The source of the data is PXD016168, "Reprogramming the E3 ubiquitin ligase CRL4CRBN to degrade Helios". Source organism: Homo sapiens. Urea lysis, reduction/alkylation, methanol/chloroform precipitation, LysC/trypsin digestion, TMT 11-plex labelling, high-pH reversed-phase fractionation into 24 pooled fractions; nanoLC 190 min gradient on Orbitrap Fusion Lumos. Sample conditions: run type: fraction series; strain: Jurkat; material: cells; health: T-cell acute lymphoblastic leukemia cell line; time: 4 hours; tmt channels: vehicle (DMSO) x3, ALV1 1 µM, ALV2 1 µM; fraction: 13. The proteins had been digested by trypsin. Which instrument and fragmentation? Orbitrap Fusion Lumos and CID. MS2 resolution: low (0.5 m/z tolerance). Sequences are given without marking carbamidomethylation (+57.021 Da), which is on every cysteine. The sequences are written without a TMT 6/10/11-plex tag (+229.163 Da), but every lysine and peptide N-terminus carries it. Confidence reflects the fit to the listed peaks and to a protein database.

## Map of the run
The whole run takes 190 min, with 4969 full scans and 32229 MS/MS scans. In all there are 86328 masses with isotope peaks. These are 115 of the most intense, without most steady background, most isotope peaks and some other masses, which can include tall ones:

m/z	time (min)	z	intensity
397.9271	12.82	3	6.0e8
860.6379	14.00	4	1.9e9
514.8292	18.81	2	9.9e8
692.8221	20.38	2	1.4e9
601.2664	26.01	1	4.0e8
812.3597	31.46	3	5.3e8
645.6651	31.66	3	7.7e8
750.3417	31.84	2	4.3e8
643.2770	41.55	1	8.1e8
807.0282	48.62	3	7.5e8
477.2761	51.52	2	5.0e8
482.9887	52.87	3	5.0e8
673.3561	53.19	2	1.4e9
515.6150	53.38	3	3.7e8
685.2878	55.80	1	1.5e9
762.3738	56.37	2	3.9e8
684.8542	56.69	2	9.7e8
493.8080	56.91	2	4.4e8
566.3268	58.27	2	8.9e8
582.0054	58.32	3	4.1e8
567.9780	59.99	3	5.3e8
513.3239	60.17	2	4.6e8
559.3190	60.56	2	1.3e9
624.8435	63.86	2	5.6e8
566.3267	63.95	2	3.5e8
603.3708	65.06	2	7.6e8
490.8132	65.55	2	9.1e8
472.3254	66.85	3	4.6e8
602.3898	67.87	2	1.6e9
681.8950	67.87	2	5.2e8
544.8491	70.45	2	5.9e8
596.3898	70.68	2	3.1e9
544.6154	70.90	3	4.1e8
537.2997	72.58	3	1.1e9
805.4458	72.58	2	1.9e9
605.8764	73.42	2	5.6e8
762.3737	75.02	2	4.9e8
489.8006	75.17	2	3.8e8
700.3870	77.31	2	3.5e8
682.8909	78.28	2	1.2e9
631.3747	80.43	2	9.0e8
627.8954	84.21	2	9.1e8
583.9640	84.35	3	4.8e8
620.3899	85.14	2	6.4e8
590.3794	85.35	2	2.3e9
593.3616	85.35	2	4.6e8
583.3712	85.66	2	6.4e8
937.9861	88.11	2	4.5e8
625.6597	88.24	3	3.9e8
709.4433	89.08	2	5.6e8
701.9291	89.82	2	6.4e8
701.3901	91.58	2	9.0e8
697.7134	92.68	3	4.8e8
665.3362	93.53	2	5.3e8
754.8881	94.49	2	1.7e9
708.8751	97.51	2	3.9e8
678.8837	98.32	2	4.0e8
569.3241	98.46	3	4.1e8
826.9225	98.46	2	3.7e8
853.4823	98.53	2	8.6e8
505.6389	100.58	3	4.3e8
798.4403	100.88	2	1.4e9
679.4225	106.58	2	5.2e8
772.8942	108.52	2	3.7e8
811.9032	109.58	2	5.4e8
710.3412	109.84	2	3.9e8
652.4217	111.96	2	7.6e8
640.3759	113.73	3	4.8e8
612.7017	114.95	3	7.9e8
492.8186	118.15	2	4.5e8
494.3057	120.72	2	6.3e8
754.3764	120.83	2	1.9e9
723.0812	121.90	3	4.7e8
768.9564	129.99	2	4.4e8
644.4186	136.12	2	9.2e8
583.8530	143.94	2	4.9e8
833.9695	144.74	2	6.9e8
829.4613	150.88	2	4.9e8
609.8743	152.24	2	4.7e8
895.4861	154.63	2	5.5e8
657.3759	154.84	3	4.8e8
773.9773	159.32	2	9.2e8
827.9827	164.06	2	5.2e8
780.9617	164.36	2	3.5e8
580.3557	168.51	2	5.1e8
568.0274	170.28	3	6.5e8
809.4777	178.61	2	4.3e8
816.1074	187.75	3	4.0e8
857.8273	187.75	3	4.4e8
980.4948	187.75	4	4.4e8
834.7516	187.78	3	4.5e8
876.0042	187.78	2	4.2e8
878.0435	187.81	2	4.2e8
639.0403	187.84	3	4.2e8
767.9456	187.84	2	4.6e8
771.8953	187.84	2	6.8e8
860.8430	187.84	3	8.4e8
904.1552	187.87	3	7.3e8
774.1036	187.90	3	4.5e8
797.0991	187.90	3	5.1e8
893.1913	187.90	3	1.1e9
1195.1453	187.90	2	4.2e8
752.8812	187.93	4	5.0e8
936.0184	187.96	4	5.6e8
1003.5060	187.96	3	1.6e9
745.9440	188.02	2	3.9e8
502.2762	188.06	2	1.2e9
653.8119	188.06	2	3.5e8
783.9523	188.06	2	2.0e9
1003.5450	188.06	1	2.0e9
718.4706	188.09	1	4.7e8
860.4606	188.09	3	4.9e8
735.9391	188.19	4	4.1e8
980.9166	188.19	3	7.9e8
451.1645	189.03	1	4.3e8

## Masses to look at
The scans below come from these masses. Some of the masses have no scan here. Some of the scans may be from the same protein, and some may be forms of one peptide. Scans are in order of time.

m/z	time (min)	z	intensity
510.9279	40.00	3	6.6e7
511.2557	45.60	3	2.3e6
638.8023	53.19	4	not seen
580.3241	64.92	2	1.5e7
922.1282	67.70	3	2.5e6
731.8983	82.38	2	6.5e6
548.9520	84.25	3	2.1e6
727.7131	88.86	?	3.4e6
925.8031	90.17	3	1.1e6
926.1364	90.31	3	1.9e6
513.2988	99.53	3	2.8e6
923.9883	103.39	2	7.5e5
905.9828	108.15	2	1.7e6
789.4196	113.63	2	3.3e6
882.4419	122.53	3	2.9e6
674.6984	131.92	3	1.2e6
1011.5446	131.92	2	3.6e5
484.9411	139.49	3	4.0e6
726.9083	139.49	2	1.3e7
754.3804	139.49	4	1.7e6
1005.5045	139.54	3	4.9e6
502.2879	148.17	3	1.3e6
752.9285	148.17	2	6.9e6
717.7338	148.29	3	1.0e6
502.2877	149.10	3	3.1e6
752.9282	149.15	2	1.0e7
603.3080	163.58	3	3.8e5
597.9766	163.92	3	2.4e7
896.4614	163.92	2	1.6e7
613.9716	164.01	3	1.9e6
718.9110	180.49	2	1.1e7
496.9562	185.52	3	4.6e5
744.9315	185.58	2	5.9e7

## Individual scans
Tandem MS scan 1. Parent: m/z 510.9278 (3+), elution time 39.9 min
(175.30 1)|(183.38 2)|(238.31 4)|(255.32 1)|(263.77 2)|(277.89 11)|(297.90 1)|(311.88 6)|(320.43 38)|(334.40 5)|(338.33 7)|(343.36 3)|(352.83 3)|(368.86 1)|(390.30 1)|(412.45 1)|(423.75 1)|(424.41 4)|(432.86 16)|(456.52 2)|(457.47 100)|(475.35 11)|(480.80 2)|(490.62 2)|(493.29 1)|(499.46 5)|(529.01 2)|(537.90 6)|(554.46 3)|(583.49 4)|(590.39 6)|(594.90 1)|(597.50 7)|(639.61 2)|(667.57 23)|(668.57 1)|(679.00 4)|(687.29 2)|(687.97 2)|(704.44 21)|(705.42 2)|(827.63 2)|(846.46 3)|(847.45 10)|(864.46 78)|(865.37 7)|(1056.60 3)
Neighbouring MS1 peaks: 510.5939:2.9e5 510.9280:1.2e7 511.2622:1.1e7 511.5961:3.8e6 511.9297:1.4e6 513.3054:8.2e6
Ions assigned: y3^2 238.31 | b3^2 277.89 | y2 338.33 | b1 343.36 | y5^2 352.83 | y6^2 432.86 | b2 457.47 | y3 475.35 | y8^2 537.90 | b3 554.46 | y4 590.39 | b8^2 597.50 | b4 667.57 | b4 13C 668.57 | b9^2 679.00 | y5 704.44 | y5 13C 705.42 | b5 827.63 | y6-H2O 846.46 | y6-NH3 847.45 | y6 864.46 | y6 13C 865.37 | b7 1056.60
Peptide: INPICNDHYR
Confidence in the match: 99%
From: Lymphokine-activated killer T-cell-originated protein kinase (PBK, Q96KB5)

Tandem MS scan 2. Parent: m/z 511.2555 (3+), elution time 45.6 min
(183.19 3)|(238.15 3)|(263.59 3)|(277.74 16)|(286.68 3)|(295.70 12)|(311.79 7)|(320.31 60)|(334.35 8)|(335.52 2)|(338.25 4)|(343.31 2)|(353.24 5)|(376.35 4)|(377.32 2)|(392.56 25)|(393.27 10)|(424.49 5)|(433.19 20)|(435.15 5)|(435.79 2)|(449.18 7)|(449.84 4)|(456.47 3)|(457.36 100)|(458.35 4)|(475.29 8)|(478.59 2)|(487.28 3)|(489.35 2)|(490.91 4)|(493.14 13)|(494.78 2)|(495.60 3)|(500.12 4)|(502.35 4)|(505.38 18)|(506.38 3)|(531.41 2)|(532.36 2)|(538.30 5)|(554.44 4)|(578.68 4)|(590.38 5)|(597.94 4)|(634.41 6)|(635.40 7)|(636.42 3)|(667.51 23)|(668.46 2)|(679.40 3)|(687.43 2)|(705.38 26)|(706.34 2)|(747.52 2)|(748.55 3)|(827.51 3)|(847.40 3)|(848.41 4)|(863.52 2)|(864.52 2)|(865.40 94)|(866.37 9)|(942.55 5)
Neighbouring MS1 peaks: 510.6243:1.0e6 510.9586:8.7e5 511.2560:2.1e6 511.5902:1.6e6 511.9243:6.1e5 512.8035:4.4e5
Relative to scan 1, this peptide measures about 0.98 Da heavier. The peaks in common include that scan's b8^2, b9^2, y2, y3, y3^2, y4, y6^2 and y8^2.
Ions assigned: y3^2 238.15 | b3^2 277.74 | y4^2 295.70 | y2-H2O 320.31 | b4^2 334.35 | y2 338.25 | b1 343.31 | y6^2 433.19 | b2 457.36 | y3 475.29 | prec-H2O^3 505.38 | y8^2 538.30 | b3 554.44 | y4 590.38 | b8^2 597.94 | b4 667.51 | b4 13C 668.46 | b9^2 679.40 | y5 705.38 | y5 13C 706.34 | b5 827.51 | y6-H2O 847.40 | y6-NH3 848.41 | y6 865.40 | y6 13C 866.37 | b6 942.55
Peptide: INPICN[Deamidated]DHYR
Confidence in the match: 99%
From: Lymphokine-activated killer T-cell-originated protein kinase (PBK, Q96KB5)

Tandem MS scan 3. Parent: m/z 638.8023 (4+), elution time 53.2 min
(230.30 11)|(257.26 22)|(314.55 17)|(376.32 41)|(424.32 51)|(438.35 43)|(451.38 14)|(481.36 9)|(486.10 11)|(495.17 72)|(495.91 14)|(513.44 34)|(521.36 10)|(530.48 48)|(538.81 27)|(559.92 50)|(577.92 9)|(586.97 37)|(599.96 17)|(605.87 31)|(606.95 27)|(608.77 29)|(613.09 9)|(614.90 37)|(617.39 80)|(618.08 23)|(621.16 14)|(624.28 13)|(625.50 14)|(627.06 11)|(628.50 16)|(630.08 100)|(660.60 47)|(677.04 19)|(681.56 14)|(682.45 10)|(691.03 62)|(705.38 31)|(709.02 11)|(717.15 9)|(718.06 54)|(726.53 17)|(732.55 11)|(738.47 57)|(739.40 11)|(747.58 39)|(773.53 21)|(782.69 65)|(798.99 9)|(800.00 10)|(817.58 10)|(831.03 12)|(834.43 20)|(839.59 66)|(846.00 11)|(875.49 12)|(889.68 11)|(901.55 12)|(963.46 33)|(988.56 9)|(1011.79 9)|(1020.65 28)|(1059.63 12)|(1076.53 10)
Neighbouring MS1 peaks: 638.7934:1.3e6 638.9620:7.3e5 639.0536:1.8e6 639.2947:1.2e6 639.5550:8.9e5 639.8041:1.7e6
Ions assigned: y2^2 257.26 | y1 376.32 | b6^2 438.35 | y6^2 451.38 | y2 513.44 | y8^2 530.48 | y9^2 586.97 | y14^3 605.87 | b9^2 617.39 | b3 624.28 | y3 628.50 | y10^2 660.60 | b4 681.56 | b10^2 691.03 | y11^2 718.06 | b5 738.47 | b5 13C 739.40 | b11^2 747.58 | y12^2 782.69 | b13-H2O^2 817.58 | y13^2 839.59 | b14-H2O^2 846.00 | b6 875.49 | b15-H2O^2 889.68 | y6 901.55 | y7 988.56 | b17^2 1020.65 | y8 1059.63
Peptide: SCFGGHNEDFIASGSEDHK
Confidence in the match: 99%
From: WD repeat-containing protein 26 (WDR26, Q9H7D7)

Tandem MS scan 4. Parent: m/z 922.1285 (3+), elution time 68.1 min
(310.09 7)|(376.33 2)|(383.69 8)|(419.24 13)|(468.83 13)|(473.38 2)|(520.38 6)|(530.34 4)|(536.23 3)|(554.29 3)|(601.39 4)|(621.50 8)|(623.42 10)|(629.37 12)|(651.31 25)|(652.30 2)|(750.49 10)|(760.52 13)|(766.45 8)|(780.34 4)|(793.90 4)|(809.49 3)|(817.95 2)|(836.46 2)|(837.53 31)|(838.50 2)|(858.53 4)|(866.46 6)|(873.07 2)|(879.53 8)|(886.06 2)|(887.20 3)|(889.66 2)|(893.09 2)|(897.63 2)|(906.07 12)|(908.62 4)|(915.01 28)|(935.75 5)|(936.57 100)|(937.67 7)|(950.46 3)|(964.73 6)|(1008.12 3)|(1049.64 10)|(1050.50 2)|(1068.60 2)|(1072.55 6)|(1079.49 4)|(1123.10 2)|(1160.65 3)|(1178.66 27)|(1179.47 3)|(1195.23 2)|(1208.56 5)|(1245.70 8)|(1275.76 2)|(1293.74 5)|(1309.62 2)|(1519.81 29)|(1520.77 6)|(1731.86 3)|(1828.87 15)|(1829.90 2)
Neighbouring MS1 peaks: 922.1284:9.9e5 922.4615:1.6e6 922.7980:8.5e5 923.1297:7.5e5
Ions assigned: y1 376.33 | b6^2 383.69 | b7^2 419.24 | b8^2 468.83 | b3 473.38 | y3 520.38 | b4 530.34 | a5 601.39 | y4 621.50 | b11^2 623.42 | b5 629.37 | y5 750.49 | y12^2 760.52 | b6 766.45 | b14^2 793.90 | y13^2 817.95 | b7 837.53 | b7 13C 838.50 | b15^2 858.53 | y14^2 866.46 | y6 879.53 | b16^2 887.20 | y15-H2O^2 906.07 | a8 908.62 | y15^2 915.01 | b8 936.57 | b8 13C 937.67 | y16^2 964.73 | b18^2 1008.12 | y8 1049.64 | y8 13C 1050.50 | y18^2 1068.60 | b19^2 1072.55 | b20^2 1123.10 | y9-H2O 1160.65 | y9 1178.66 | y9 13C 1179.47 | b11 1245.70 | y10 1293.74 | y12 1519.81 | y12 13C 1520.77 | y14 1731.86 | y15 1828.87 | y15 13C 1829.90
Peptide: EGGGVHAVPPDPEDEGLEETGSK
Confidence in the match: 99%
From: Vacuolar fusion protein MON1 homolog B (MON1B, Q7L1V2)

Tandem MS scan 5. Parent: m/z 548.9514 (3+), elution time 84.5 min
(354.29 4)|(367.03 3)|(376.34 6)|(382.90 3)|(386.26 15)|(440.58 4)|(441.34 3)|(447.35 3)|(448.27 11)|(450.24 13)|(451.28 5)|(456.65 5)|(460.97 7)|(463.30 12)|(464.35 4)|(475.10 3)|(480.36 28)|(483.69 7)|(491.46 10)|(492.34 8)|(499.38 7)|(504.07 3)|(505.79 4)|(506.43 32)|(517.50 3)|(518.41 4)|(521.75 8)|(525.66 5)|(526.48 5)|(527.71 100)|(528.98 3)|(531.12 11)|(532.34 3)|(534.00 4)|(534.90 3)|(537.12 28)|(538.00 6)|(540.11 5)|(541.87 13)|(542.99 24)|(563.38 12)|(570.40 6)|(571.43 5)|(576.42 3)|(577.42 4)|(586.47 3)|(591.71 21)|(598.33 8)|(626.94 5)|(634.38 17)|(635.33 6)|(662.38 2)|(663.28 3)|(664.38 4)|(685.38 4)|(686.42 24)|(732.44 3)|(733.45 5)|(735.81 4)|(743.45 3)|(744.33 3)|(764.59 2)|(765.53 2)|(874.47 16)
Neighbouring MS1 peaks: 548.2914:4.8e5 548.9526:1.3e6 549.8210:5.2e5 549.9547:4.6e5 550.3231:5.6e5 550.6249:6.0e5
Ions assigned: y7^2 386.26 | y4 450.24 | y4 13C 451.28 | y9^2 480.36 | b7^2 506.43 | b8^2 541.87 | prec-H2O^3 542.99 | y5 563.38 | b9^2 598.33 | y6 634.38 | y6 13C 635.33 | b4 686.42 | b5 743.45 | b6 874.47
Peptide: LVEDGMHALGAM[Oxidation]R
Confidence in the match: 99%
From: Vacuolar fusion protein MON1 homolog B (MON1B, Q7L1V2)

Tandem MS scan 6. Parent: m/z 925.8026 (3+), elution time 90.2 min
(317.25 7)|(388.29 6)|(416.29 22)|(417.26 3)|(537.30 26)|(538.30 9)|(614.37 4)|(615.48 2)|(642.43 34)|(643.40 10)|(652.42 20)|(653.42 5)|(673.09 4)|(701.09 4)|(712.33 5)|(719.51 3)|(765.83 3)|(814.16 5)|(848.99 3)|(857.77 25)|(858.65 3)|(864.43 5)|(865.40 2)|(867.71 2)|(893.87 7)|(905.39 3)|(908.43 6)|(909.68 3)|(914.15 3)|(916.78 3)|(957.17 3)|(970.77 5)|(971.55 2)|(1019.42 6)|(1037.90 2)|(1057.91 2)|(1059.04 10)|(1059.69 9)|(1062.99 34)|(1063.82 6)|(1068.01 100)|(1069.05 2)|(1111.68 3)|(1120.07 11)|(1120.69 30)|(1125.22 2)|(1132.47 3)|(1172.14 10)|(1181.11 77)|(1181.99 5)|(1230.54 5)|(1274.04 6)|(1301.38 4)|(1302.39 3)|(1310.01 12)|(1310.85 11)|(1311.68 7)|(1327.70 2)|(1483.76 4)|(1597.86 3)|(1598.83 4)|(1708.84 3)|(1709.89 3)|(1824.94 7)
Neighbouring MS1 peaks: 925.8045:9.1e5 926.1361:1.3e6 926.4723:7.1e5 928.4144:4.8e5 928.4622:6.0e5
Ions assigned: b1 317.25 | a2 388.29 | b2 416.29 | b2 13C 417.26 | y5 537.30 | y5 13C 538.30 | a4 614.37 | b4 642.43 | b4 13C 643.40 | y6 652.42 | y6 13C 653.42 | y12^2 673.09 | y15^2 814.16 | y16^2 857.77 | y8 864.43 | y8 13C 865.40 | y18^2 970.77 | b18^2 1062.99 | y20^2 1068.01 | b19^2 1120.07 | b23^2 1301.38 | y12-NH3 1327.70 | y17-H2O 1824.94
Peptide: SVPEPPPESPGQPNLRPDDSAFGR
Confidence in the match: 99%
From: Prickle planar cell polarity protein 3 (PRICKLE3, O43900)

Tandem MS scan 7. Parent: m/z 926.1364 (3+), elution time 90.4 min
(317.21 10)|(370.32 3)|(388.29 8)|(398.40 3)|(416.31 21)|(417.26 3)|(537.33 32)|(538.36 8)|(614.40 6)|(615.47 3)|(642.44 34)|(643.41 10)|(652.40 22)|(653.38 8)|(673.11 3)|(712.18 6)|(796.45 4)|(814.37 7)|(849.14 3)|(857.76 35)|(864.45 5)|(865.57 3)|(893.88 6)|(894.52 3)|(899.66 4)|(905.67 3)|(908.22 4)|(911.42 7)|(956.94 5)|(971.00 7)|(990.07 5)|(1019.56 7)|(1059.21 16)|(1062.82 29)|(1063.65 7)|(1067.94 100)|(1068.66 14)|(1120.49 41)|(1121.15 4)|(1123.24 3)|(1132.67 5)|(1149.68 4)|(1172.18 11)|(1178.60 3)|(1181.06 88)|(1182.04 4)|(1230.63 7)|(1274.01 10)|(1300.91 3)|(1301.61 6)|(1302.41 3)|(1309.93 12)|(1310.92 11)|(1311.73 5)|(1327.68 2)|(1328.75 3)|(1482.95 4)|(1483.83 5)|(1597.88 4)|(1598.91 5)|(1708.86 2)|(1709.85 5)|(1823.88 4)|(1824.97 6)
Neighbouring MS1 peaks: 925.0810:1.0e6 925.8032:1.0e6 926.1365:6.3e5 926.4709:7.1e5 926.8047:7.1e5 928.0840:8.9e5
Against scan 6, this peptide measures about 1.00 Da heavier. Shared peaks include scan 6's b23^2, y5, y6, y8, y15^2, y16^2, y18^2 and y20^2.
Ions assigned: b1 317.21 | a2 388.29 | b2-H2O 398.40 | b2 416.31 | b2 13C 417.26 | y5 537.33 | y5 13C 538.36 | a4 614.40 | b4 642.44 | b4 13C 643.41 | y6 652.40 | y6 13C 653.38 | y15^2 814.37 | y16^2 857.76 | y8 864.45 | y8 13C 865.57 | y18^2 971.00 | y19^2 1019.56 | y20-H2O^2 1059.21 | b8 or b18^2 1062.82 | y20^2 1067.94 | b19^2 1120.49 | b9 1149.68 | y22-H2O^2 1172.18 | y22^2 1181.06 | b23^2 1301.61 | y12-H2O 1327.68
Peptide: SVPEPPPESPGQPN[Deamidated]LRPDDSAFGR
Confidence in the match: 70%
Runners-up: SVPEPPPESPGQ[Deamidated]PNLRPDDSAFGR (prob. 15%)
From: Prickle planar cell polarity protein 3 (PRICKLE3, O43900)

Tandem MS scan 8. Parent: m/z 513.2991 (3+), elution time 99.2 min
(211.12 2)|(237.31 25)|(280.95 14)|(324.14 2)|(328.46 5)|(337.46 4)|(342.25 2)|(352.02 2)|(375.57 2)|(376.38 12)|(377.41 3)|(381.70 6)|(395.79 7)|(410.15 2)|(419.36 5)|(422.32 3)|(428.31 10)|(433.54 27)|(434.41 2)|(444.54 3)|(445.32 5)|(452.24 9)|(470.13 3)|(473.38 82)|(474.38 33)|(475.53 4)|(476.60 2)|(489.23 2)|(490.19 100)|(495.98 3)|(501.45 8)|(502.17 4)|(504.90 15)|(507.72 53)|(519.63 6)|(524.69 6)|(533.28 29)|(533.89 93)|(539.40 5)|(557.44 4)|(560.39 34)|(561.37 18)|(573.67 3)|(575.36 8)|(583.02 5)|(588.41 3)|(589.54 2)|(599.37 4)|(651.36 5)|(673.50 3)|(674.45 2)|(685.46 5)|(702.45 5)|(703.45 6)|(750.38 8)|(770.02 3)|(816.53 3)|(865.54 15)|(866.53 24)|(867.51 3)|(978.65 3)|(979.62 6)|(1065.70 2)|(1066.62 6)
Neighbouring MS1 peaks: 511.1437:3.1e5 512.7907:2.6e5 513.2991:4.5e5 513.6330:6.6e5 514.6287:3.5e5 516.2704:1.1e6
Ions assigned: y2^2 237.31 | y3^2 280.95 | y1 376.38 | y1 13C 377.41 | b6^2 433.54 | y2 473.38 | y2 13C 474.38 | b2 489.23 | b7^2 490.19 | prec-H2O^3 507.72 | b8^2 533.28 | y3 560.39 | b3 588.41 | y4 673.50 | b5 702.45 | b6 865.54 | b7 978.65 | b8 1065.70
Peptide: CVVGGYLSPK
Confidence in the match: 99%
From: Mitochondrial dynamics protein MIEF1 (MIEF1, Q9NQG6)

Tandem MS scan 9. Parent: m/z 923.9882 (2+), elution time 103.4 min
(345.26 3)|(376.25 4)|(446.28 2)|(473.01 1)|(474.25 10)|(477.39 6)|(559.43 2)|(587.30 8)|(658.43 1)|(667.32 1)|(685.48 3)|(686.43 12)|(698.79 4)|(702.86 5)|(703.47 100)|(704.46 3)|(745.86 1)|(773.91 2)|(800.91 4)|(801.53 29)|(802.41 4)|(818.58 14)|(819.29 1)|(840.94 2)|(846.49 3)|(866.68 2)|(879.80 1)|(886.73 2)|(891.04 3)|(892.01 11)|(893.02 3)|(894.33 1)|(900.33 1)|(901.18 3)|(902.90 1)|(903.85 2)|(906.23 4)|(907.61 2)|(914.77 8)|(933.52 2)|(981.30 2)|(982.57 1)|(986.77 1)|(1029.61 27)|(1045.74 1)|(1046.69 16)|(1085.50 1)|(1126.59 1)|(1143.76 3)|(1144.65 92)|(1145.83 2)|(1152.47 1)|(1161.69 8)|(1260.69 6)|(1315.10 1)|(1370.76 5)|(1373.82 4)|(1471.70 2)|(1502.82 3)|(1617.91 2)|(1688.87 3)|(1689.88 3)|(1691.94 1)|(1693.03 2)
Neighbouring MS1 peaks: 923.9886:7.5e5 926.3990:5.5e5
Ions assigned: b1 345.26 | y1 376.25 | a2 446.28 | b2 474.25 | y2 477.39 | a3 559.43 | b3 587.30 | y4-H2O 685.48 | b4 686.43 | y4 703.47 | y4 13C 704.46 | b5 801.53 | b5 13C 802.41 | y5 818.58 | y6 933.52 | b7 1029.61 | y7 1046.69 | b8-H2O 1126.59 | y8-H2O 1143.76 | b8 1144.65 | b8 13C 1145.83 | y8 1161.69 | y9 1260.69 | b10 1370.76 | y10 1373.82 | y11 1502.82
Peptide: DEIVDIDDPETK
Confidence in the match: 99%
From: Transient receptor potential cation channel subfamily M member 7 (TRPM7, Q96QT4)

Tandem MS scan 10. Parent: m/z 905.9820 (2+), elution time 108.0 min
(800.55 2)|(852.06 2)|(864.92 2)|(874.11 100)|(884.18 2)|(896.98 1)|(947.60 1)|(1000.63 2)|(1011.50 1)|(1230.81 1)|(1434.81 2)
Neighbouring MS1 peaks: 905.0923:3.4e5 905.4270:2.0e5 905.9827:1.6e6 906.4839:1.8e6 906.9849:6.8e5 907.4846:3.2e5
Ions assigned: y8 800.55 | b7 1011.50
Peptide: M[Oxidation]GFTEVTPVTGASLR
Confidence in the match: 90%
From: Double-stranded RNA-specific adenosine deaminase (ADAR, P55265)

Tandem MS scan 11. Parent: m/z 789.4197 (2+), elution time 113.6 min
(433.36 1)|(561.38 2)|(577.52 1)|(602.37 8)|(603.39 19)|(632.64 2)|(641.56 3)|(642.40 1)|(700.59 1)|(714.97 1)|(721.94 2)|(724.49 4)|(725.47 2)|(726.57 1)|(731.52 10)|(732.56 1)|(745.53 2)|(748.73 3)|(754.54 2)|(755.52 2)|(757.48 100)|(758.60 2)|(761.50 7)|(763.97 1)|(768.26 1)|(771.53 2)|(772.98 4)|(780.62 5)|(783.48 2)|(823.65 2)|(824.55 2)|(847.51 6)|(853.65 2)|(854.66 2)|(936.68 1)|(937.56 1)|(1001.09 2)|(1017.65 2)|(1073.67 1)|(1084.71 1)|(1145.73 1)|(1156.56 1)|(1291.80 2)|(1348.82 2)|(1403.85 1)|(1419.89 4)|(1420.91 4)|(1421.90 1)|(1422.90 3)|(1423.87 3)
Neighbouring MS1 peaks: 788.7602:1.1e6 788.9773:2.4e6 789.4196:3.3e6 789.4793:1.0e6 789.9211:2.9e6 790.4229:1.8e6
Ions assigned: y4 561.38 | b3-NH3 602.37 | y6 731.52 | prec-H2O^2 780.62 | b5 847.51 | b7 1017.65 | b10 1403.85
Peptide: QM[Oxidation]NIDVATWVR
Confidence in the match: 90%
From: Serine/threonine-protein kinase N1 (PKN1, Q16512)

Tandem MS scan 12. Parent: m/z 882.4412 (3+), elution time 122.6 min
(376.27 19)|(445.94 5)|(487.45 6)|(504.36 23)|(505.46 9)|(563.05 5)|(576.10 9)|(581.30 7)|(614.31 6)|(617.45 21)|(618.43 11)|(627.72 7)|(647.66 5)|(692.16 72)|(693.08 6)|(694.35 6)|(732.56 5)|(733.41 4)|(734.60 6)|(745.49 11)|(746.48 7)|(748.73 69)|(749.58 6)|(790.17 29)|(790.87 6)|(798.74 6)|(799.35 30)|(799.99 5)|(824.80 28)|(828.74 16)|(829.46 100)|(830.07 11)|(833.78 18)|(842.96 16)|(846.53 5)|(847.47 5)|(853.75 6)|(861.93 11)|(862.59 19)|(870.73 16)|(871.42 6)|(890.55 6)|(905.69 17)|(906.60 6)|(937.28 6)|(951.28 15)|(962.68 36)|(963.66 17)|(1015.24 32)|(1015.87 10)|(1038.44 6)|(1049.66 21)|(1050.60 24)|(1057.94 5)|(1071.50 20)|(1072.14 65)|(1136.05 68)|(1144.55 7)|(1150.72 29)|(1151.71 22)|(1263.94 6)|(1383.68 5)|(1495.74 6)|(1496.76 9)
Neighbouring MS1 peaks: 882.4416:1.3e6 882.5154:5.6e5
Ions assigned: y1 376.27 | b5^2 445.94 | y2-NH3 487.45 | y2 504.36 | y2 13C 505.46 | b7^2 563.05 | y8^2 576.10 | b3 614.31 | y3 617.45 | y3 13C 618.43 | b9^2 692.16 | y4 745.49 | b10^2 748.73 | b11-H2O^2 790.17 | b11^2 799.35 | b12-H2O^2 833.78 | b13-H2O^2 861.93 | b5 890.55 | y5 905.69 | y5 13C 906.60 | b14^2 951.28 | y6 962.68 | y6 13C 963.66 | b15^2 1015.24 | y7 1049.66 | b16^2 1071.50 | y8 1150.72 | y8 13C 1151.71 | y9 1263.94 | b10 1495.74
Peptide: CSHYLFSEEITSGCQLQK
Confidence in the match: 99%
From: Cytokine receptor common subunit gamma (IL2RG, P31785)

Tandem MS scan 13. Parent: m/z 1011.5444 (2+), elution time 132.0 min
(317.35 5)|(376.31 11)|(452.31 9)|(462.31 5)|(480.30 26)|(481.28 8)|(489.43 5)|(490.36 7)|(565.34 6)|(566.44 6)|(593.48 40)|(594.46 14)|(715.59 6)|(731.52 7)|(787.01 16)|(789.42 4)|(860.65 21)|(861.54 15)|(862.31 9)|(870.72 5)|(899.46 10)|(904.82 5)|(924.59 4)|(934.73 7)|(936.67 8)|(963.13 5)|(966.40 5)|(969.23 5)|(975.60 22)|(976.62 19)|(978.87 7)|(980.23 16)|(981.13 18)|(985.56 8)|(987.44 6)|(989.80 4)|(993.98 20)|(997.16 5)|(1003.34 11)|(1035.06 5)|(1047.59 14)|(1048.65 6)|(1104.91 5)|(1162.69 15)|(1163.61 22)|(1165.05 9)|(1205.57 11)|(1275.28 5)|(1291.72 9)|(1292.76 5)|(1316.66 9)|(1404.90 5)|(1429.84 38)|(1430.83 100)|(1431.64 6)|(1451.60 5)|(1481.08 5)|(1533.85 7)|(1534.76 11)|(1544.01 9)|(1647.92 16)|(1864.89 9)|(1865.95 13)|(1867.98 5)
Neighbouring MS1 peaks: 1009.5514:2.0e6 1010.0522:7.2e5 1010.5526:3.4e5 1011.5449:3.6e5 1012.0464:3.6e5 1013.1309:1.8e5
Ions assigned: b1 317.35 | y1 376.31 | a2 452.31 | b2-H2O 462.31 | b2 480.30 | b2 13C 481.28 | y2 489.43 | a3 565.34 | b3 593.48 | b3 13C 594.46 | y10^2 715.59 | y4 731.52 | y5 860.65 | y5 13C 861.54 | y6 975.60 | b7 1047.59 | b7 13C 1048.65 | b8 1162.69 | b9 1291.72 | b9 13C 1292.76 | b10 1404.90 | y10 1429.84 | b11 1533.85
Peptide: SYLPQNDDELELK
Confidence in the match: 99%
From: SH3 domain-containing kinase-binding protein 1 (SH3KBP1, Q96B97)

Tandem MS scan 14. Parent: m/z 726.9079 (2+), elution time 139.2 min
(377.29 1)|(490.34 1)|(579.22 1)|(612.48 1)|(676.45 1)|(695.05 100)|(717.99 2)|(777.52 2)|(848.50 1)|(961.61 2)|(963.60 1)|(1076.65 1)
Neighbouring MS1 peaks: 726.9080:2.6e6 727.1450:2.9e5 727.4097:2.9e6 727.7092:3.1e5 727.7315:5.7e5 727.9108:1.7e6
Ions assigned: b1 377.29 | b2 490.34 | b5 777.52 | b6 848.50 | b7 961.61
Peptide: FLSAEAIGIM[Oxidation]R
Confidence in the match: 90%
From: Serine/threonine-protein kinase N1 (PKN1, Q16512)

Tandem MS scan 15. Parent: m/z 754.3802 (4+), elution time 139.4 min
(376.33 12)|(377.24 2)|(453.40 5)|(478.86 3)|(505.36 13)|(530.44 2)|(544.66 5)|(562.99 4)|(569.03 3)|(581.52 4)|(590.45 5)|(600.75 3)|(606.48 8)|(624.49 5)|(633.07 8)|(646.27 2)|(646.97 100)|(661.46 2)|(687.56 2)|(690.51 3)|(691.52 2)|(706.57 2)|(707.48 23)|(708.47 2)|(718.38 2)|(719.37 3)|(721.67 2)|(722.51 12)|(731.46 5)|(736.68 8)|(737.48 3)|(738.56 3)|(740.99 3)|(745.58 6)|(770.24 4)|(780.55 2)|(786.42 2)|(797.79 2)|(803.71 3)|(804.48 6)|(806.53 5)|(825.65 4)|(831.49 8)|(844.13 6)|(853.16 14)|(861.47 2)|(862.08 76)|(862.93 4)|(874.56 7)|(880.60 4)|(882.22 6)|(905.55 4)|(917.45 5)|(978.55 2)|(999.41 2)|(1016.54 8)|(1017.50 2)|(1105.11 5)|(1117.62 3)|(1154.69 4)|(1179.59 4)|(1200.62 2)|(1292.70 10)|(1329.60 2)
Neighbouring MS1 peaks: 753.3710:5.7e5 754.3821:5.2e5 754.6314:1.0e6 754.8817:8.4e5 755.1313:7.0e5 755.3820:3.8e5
Ions assigned: y1 376.33 | y1 13C 377.24 | y2 505.36 | y3 606.48 | b9^2 646.97 | y4 707.48 | y4 13C 708.47 | y11^2 719.37 | b5 804.48 | y5 806.53 | y14-H2O^2 853.16 | y14^2 862.08 | b6 905.55 | b18^2 1105.11 | b8 1179.59 | b9 1292.70
Peptide: NAEFLTCNIPTSNASNNMVTTEK
Confidence in the match: 99%
From: Double-stranded RNA-specific adenosine deaminase (ADAR, P55265)

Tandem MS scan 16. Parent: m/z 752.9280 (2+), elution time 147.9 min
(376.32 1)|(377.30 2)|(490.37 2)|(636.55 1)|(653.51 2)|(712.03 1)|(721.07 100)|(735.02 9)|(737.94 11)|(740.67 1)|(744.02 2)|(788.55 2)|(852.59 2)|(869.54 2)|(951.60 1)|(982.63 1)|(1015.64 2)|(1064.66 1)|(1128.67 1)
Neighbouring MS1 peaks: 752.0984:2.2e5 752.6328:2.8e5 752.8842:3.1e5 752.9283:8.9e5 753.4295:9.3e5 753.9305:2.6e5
Ions assigned: y1 376.32 | b1 377.30 | b2 490.37 | b3 653.51 | b5 869.54 | b6 982.63
Peptide: FLYSELM[Oxidation]K
Confidence in the match: 90%
From: Double-stranded RNA-specific adenosine deaminase (ADAR, P55265)

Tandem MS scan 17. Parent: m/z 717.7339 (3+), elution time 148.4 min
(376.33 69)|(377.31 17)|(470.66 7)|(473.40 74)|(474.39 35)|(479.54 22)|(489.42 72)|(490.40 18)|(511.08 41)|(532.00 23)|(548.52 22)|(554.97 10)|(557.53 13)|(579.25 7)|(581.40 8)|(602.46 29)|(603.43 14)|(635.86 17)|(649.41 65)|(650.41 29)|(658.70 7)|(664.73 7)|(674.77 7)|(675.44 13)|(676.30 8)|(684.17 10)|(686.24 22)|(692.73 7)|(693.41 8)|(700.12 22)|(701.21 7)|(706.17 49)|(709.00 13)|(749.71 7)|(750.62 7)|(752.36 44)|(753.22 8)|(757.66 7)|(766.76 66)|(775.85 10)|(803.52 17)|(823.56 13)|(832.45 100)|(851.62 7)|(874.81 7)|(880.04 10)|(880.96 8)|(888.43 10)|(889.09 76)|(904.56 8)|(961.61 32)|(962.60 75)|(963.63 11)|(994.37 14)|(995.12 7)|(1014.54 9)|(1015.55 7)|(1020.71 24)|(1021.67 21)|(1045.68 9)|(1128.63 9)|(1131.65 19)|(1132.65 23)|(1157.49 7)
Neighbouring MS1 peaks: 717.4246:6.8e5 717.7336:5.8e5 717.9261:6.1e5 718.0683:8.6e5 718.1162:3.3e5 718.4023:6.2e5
Ions assigned: y1 376.33 | y1 13C 377.31 | y2 489.42 | y2 13C 490.40 | y7^2 511.08 | b9-H2O^2 557.53 | y3 602.46 | y3 13C 603.43 | b3 649.41 | b3 13C 650.41 | y13^2 752.36 | b5 803.52 | b15^2 888.43 | y7 1020.71 | b9 1131.65
Peptide: YQQPGPGSSPSSFLLK
Confidence in the match: 99%
From: Double-stranded RNA-specific adenosine deaminase (ADAR, P55265)

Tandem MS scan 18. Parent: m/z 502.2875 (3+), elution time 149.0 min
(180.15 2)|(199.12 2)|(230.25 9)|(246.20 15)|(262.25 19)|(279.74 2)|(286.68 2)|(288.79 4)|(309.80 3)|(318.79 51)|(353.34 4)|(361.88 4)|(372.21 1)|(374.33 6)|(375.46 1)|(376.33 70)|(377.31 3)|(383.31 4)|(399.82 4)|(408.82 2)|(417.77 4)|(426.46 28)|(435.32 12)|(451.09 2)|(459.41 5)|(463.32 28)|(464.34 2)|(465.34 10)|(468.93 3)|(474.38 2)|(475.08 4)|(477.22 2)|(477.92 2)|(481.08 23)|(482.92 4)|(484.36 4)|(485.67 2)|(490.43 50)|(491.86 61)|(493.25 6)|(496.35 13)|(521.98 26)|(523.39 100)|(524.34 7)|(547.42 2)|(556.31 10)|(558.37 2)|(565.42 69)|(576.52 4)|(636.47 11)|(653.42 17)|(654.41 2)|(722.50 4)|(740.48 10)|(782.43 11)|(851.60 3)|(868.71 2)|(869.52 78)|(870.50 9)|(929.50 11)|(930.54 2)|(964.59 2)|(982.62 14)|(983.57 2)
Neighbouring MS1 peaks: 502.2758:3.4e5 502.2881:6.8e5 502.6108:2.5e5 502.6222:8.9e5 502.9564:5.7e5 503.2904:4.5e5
The same neutral mass as scan 16, in a different charge state. Shared peaks include scan 16's b2, b3, b5, b6 and y1.
Ions assigned: y2^2 262.25 | y3^2 318.79 | b4-H2O^2 361.88 | y4-H2O^2 374.33 | y1 376.33 | y4^2 383.31 | y5-H2O^2 417.77 | b5-H2O^2 426.46 | b5^2 435.32 | b6-H2O^2 482.92 | b2 490.43 | b6^2 491.86 | prec-H2O^3 496.35 | y2 523.39 | y2 13C 524.34 | y3 636.47 | b3 653.42 | b3 13C 654.41 | b4-H2O 722.50 | b4 740.48 | b5-H2O 851.60 | b5 869.52 | b5 13C 870.50 | b6-H2O 964.59 | b6 982.62 | b6 13C 983.57
Peptide: FLYSELM[Oxidation]K
Confidence in the match: 99%
From: Double-stranded RNA-specific adenosine deaminase (ADAR, P55265)

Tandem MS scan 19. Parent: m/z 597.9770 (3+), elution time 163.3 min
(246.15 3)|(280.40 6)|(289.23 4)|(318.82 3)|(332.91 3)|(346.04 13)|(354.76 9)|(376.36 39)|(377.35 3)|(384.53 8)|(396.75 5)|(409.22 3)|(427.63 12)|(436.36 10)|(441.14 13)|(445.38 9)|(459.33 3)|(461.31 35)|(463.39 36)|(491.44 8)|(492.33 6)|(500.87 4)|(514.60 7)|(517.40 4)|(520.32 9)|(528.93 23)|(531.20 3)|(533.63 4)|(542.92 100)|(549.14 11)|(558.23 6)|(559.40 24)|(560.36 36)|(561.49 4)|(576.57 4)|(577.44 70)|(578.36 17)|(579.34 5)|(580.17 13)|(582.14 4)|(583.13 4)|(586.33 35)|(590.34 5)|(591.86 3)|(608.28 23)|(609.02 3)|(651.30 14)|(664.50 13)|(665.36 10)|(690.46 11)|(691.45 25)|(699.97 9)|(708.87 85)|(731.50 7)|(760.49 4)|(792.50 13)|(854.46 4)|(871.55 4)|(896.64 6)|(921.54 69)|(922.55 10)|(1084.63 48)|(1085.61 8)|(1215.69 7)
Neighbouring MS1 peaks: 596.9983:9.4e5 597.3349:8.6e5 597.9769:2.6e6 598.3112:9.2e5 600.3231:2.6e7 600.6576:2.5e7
Ions assigned: y3^2 289.23 | y4^2 354.76 | y1 376.36 | y1 13C 377.35 | y5^2 436.36 | y2-H2O 445.38 | b5^2 461.31 | y2 463.39 | y6^2 500.87 | b2 517.40 | b6^2 542.92 | y3-H2O 559.40 | y3-NH3 560.36 | y3-NH3 13C 561.49 | y3 577.44 | y3 13C 578.36 | b7^2 608.28 | b3 664.50 | y4-H2O 690.46 | y4-NH3 691.45 | b9-H2O^2 699.97 | b9^2 708.87 | y9^2 731.50 | b4 792.50 | y5-NH3 854.46 | y5 871.55 | b5 921.54 | b5 13C 922.55 | b6 1084.63 | b6 13C 1085.61 | b7 1215.69
Peptide: TWFQEYMNSK
Confidence in the match: 99%
From: Nuclear pore complex protein Nup93 (NUP93, Q8N1F7)

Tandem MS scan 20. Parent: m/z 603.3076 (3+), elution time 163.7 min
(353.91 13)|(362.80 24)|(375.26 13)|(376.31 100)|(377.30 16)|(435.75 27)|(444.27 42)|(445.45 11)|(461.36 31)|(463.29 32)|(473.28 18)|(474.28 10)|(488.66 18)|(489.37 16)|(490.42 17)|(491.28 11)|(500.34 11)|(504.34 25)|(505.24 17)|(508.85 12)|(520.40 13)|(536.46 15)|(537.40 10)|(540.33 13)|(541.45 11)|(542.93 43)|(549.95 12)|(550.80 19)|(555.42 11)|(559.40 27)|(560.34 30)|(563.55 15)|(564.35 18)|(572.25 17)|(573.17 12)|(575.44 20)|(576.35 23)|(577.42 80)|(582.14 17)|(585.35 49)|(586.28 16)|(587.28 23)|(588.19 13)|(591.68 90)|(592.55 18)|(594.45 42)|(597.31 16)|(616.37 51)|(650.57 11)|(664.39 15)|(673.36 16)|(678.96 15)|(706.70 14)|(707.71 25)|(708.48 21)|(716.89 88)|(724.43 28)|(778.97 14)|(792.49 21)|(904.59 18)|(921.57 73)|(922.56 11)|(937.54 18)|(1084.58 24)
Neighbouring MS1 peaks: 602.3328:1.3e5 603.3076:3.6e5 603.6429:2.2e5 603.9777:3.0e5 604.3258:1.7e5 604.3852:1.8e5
Against scan 19, this peptide measures about 15.99 Da heavier. Shared peaks include that scan's b4, b5, b5^2, b6, b6^2, y1, y2 and y3. Shifted by that mass, divided by the ion's charge: that scan's b7^2 to 616.37, b9^2 to 716.89, y5^2 to 444.27, y6^2 to 508.85.
Ions assigned: y1 376.31 | y1 13C 377.30 | y5^2 444.27 | b5^2 461.36 | y2 463.29 | a2 489.37 | y6^2 508.85 | b6^2 542.93 | y3-H2O 559.40 | y3-NH3 560.34 | y3 577.42 | b7^2 616.37 | b3 664.39 | b8^2 673.36 | b9^2 716.89 | y4 724.43 | b4 792.49 | b5 921.57 | b5 13C 922.56 | b6 1084.58
Peptide: TWFQEYM[Oxidation]NSK
Confidence in the match: 99%
From: Nuclear pore complex protein Nup93 (NUP93, Q8N1F7)

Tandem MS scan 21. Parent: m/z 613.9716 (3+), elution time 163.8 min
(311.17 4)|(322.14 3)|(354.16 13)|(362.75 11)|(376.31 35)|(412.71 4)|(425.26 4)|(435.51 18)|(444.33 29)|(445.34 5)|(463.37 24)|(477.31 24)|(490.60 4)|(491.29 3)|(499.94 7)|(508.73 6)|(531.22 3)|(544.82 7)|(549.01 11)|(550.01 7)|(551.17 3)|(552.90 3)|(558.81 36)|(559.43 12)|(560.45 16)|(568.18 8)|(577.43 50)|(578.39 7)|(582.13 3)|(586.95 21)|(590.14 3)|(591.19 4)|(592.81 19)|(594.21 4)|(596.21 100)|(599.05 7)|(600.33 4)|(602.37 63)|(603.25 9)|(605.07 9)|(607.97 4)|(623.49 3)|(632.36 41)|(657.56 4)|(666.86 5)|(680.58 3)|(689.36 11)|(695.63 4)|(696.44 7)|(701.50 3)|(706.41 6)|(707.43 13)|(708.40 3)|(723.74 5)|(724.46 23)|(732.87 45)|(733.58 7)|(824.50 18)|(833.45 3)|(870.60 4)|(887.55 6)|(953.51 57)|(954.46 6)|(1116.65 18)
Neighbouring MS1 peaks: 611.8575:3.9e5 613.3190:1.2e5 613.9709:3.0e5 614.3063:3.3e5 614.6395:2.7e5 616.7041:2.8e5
Against scan 20, the neutral mass is about 31.99 Da heavier. Shared peaks include that scan's y1, y2, y3, y4, y5^2 and y6^2. Moved by the same mass, divided by the ion's charge: that scan's b3 to 696.44, b4 to 824.50, b5 to 953.51, b5^2 to 477.31, b6 to 1116.65.
Ions assigned: y4^2 362.75 | y1 376.31 | y5-H2O^2 435.51 | y5^2 444.33 | y2 463.37 | b5^2 477.31 | y6^2 508.73 | b6^2 558.81 | y3-H2O 559.43 | y3-NH3 560.45 | y3 577.43 | y3 13C 578.39 | b7^2 632.36 | b8^2 689.36 | b3 696.44 | y4-H2O 706.41 | y4-NH3 707.43 | y4-NH3 13C 708.40 | y4 724.46 | b9^2 732.87 | b4 824.50 | y5 887.55 | b5 953.51 | b5 13C 954.46 | b6 1116.65
Peptide: TW[Dioxidation]FQEYM[Oxidation]NSK
Confidence in the match: 90%
From: Nuclear pore complex protein Nup93 (NUP93, Q8N1F7)

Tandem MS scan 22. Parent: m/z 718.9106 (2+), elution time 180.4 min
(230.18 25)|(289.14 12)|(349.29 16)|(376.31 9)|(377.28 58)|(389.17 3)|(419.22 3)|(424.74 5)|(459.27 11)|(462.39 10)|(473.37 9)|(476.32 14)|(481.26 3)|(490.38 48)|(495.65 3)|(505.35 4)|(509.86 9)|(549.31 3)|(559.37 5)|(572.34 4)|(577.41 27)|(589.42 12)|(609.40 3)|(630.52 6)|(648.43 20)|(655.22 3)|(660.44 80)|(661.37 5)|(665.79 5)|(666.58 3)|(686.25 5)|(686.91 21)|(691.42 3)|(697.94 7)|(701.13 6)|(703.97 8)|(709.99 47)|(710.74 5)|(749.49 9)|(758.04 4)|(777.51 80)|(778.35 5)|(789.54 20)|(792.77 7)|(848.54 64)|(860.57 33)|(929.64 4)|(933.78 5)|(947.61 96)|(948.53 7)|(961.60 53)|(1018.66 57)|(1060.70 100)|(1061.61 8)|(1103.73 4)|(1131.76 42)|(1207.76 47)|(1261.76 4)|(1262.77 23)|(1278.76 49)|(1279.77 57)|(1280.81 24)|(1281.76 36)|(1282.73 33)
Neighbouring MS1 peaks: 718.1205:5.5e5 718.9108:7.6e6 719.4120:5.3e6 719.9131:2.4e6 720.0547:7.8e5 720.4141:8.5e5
Against scan 14, this peptide measures about 15.99 Da lighter. The peaks in common include scan 14's b1, b2, b5, b6 and b7.
Ions assigned: y2-NH3 289.14 | a1 349.29 | b1 377.28 | y3 419.22 | y4-NH3 459.27 | a2 462.39 | b2-NH3 473.37 | y4 476.32 | b2 490.38 | a3 549.31 | b3-H2O 559.37 | y5-NH3 572.34 | b3 577.41 | y5 589.42 | b4-H2O 630.52 | b4 648.43 | y6 660.44 | y6 13C 661.37 | prec-H2O^2 709.99 | a5 749.49 | b5 777.51 | b5 13C 778.35 | y7 789.54 | b6 848.54 | y8 860.57 | y9-H2O 929.64 | y9 947.61 | y9 13C 948.53 | b7 961.60 | b8 1018.66 | y10 1060.70 | y10 13C 1061.61 | a9 1103.73 | b9 1131.76 | b10 1262.77
Peptide: FLSAEAIGIMR
Confidence in the match: 99%
From: Serine/threonine-protein kinase N1 (PKN1, Q16512)

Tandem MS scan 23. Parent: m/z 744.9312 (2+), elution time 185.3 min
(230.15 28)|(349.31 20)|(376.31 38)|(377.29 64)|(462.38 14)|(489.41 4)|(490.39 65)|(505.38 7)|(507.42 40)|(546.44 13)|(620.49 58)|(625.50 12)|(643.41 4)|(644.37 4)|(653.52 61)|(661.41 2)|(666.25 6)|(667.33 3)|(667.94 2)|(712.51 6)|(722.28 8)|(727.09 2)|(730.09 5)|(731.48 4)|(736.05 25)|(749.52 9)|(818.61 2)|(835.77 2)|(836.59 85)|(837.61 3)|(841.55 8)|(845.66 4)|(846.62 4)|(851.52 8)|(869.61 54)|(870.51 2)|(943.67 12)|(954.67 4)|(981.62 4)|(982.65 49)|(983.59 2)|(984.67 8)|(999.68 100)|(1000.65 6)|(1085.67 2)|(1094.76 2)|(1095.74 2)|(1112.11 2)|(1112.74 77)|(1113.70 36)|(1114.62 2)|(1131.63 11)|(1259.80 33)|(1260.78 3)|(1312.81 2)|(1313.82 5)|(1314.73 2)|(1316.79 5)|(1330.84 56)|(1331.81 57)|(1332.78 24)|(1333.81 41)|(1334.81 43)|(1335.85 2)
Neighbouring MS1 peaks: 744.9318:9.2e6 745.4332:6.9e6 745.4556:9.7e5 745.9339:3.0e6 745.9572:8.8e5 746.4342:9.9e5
Relative to scan 18, this peptide measures about 15.99 Da lighter. Shared peaks include scan 18's b2, b3, b5, b6 and y1. Shifted by that mass: scan 18's y2 to 507.42, y3 to 620.49.
Ions assigned: a1 349.31 | y1 376.31 | b1 377.29 | a2 462.38 | y2-H2O 489.41 | b2 490.39 | y2 507.42 | y3 620.49 | a3 625.50 | b3 653.52 | a4 712.51 | y4-H2O 731.48 | prec-H2O^2 736.05 | y4 749.52 | y5-H2O 818.61 | y5 836.59 | y5 13C 837.61 | a5 841.55 | b5-H2O 851.52 | b5 869.61 | b5 13C 870.51 | a6 954.67 | y6-H2O 981.62 | b6 982.65 | b6 13C 983.59 | y6 999.68 | y6 13C 1000.65 | a7 1085.67 | y7-H2O 1094.76 | y7 1112.74
Peptide: FLYSELMK
Confidence in the match: 99%
From: Double-stranded RNA-specific adenosine deaminase (ADAR, P55265)

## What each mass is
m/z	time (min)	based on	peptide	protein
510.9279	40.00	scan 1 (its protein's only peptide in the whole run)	INPICNDHYR	PBK (rests on one peptide)
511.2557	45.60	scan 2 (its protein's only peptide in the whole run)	INPICN[Deamidated]DHYR	PBK (rests on one peptide)
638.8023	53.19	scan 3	SCFGGHNEDFIASGSEDHK	WDR26
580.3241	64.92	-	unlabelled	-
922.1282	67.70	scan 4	EGGGVHAVPPDPEDEGLEETGSK	MON1B
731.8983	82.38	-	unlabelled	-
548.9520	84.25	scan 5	LVEDGMHALGAM[Oxidation]R	MON1B
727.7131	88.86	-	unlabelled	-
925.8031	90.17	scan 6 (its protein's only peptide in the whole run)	SVPEPPPESPGQPNLRPDDSAFGR	PRICKLE3 (rests on one peptide)
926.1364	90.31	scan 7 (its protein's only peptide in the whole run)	SVPEPPPESPGQPN[Deamidated]LRPDDSAFGR (uncertain)	PRICKLE3 (rests on one peptide)
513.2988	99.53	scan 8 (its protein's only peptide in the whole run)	CVVGGYLSPK	MIEF1 (rests on one peptide)
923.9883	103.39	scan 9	DEIVDIDDPETK	TRPM7
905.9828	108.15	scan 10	M[Oxidation]GFTEVTPVTGASLR	ADAR
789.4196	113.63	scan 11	QM[Oxidation]NIDVATWVR	PKN1
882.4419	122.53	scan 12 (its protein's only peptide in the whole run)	CSHYLFSEEITSGCQLQK	IL2RG (rests on one peptide)
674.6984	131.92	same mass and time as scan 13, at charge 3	SYLPQNDDELELK	SH3KBP1
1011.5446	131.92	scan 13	SYLPQNDDELELK	SH3KBP1
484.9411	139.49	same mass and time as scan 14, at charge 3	FLSAEAIGIM[Oxidation]R	PKN1
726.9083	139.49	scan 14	FLSAEAIGIM[Oxidation]R	PKN1
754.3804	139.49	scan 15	NAEFLTCNIPTSNASNNMVTTEK	ADAR
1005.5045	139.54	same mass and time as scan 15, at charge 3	NAEFLTCNIPTSNASNNMVTTEK	ADAR
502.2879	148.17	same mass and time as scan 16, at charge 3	FLYSELM[Oxidation]K	ADAR
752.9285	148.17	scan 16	FLYSELM[Oxidation]K	ADAR
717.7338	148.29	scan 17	YQQPGPGSSPSSFLLK	ADAR
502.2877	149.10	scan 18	FLYSELM[Oxidation]K	ADAR
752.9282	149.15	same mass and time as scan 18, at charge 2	FLYSELM[Oxidation]K	ADAR
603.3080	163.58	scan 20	TWFQEYM[Oxidation]NSK	NUP93
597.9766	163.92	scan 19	TWFQEYMNSK	NUP93
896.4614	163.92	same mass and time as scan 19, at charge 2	TWFQEYMNSK	NUP93
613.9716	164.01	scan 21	TW[Dioxidation]FQEYM[Oxidation]NSK	NUP93
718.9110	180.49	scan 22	FLSAEAIGIMR	PKN1
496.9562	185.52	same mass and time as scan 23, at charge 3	FLYSELMK	ADAR
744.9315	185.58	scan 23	FLYSELMK	ADAR

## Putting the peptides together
- Scans 4 and 5: 2 peptides of Vacuolar fusion protein MON1 homolog B (MON1B, Q7L1V2). These scans cover residues 30-52 and 369-381 of its 547 residues.
- Scans 10, 15, 16, 17, 18 and 23: 4 peptides of Double-stranded RNA-specific adenosine deaminase (ADAR, P55265). These scans cover residues 27-42, 386-408, 802-816 and 922-929 of its 1226 residues.
- Scans 11, 14 and 22: 2 peptides of Serine/threonine-protein kinase N1 (PKN1, Q16512). These scans cover residues 507-517 and 837-847 of its 942 residues.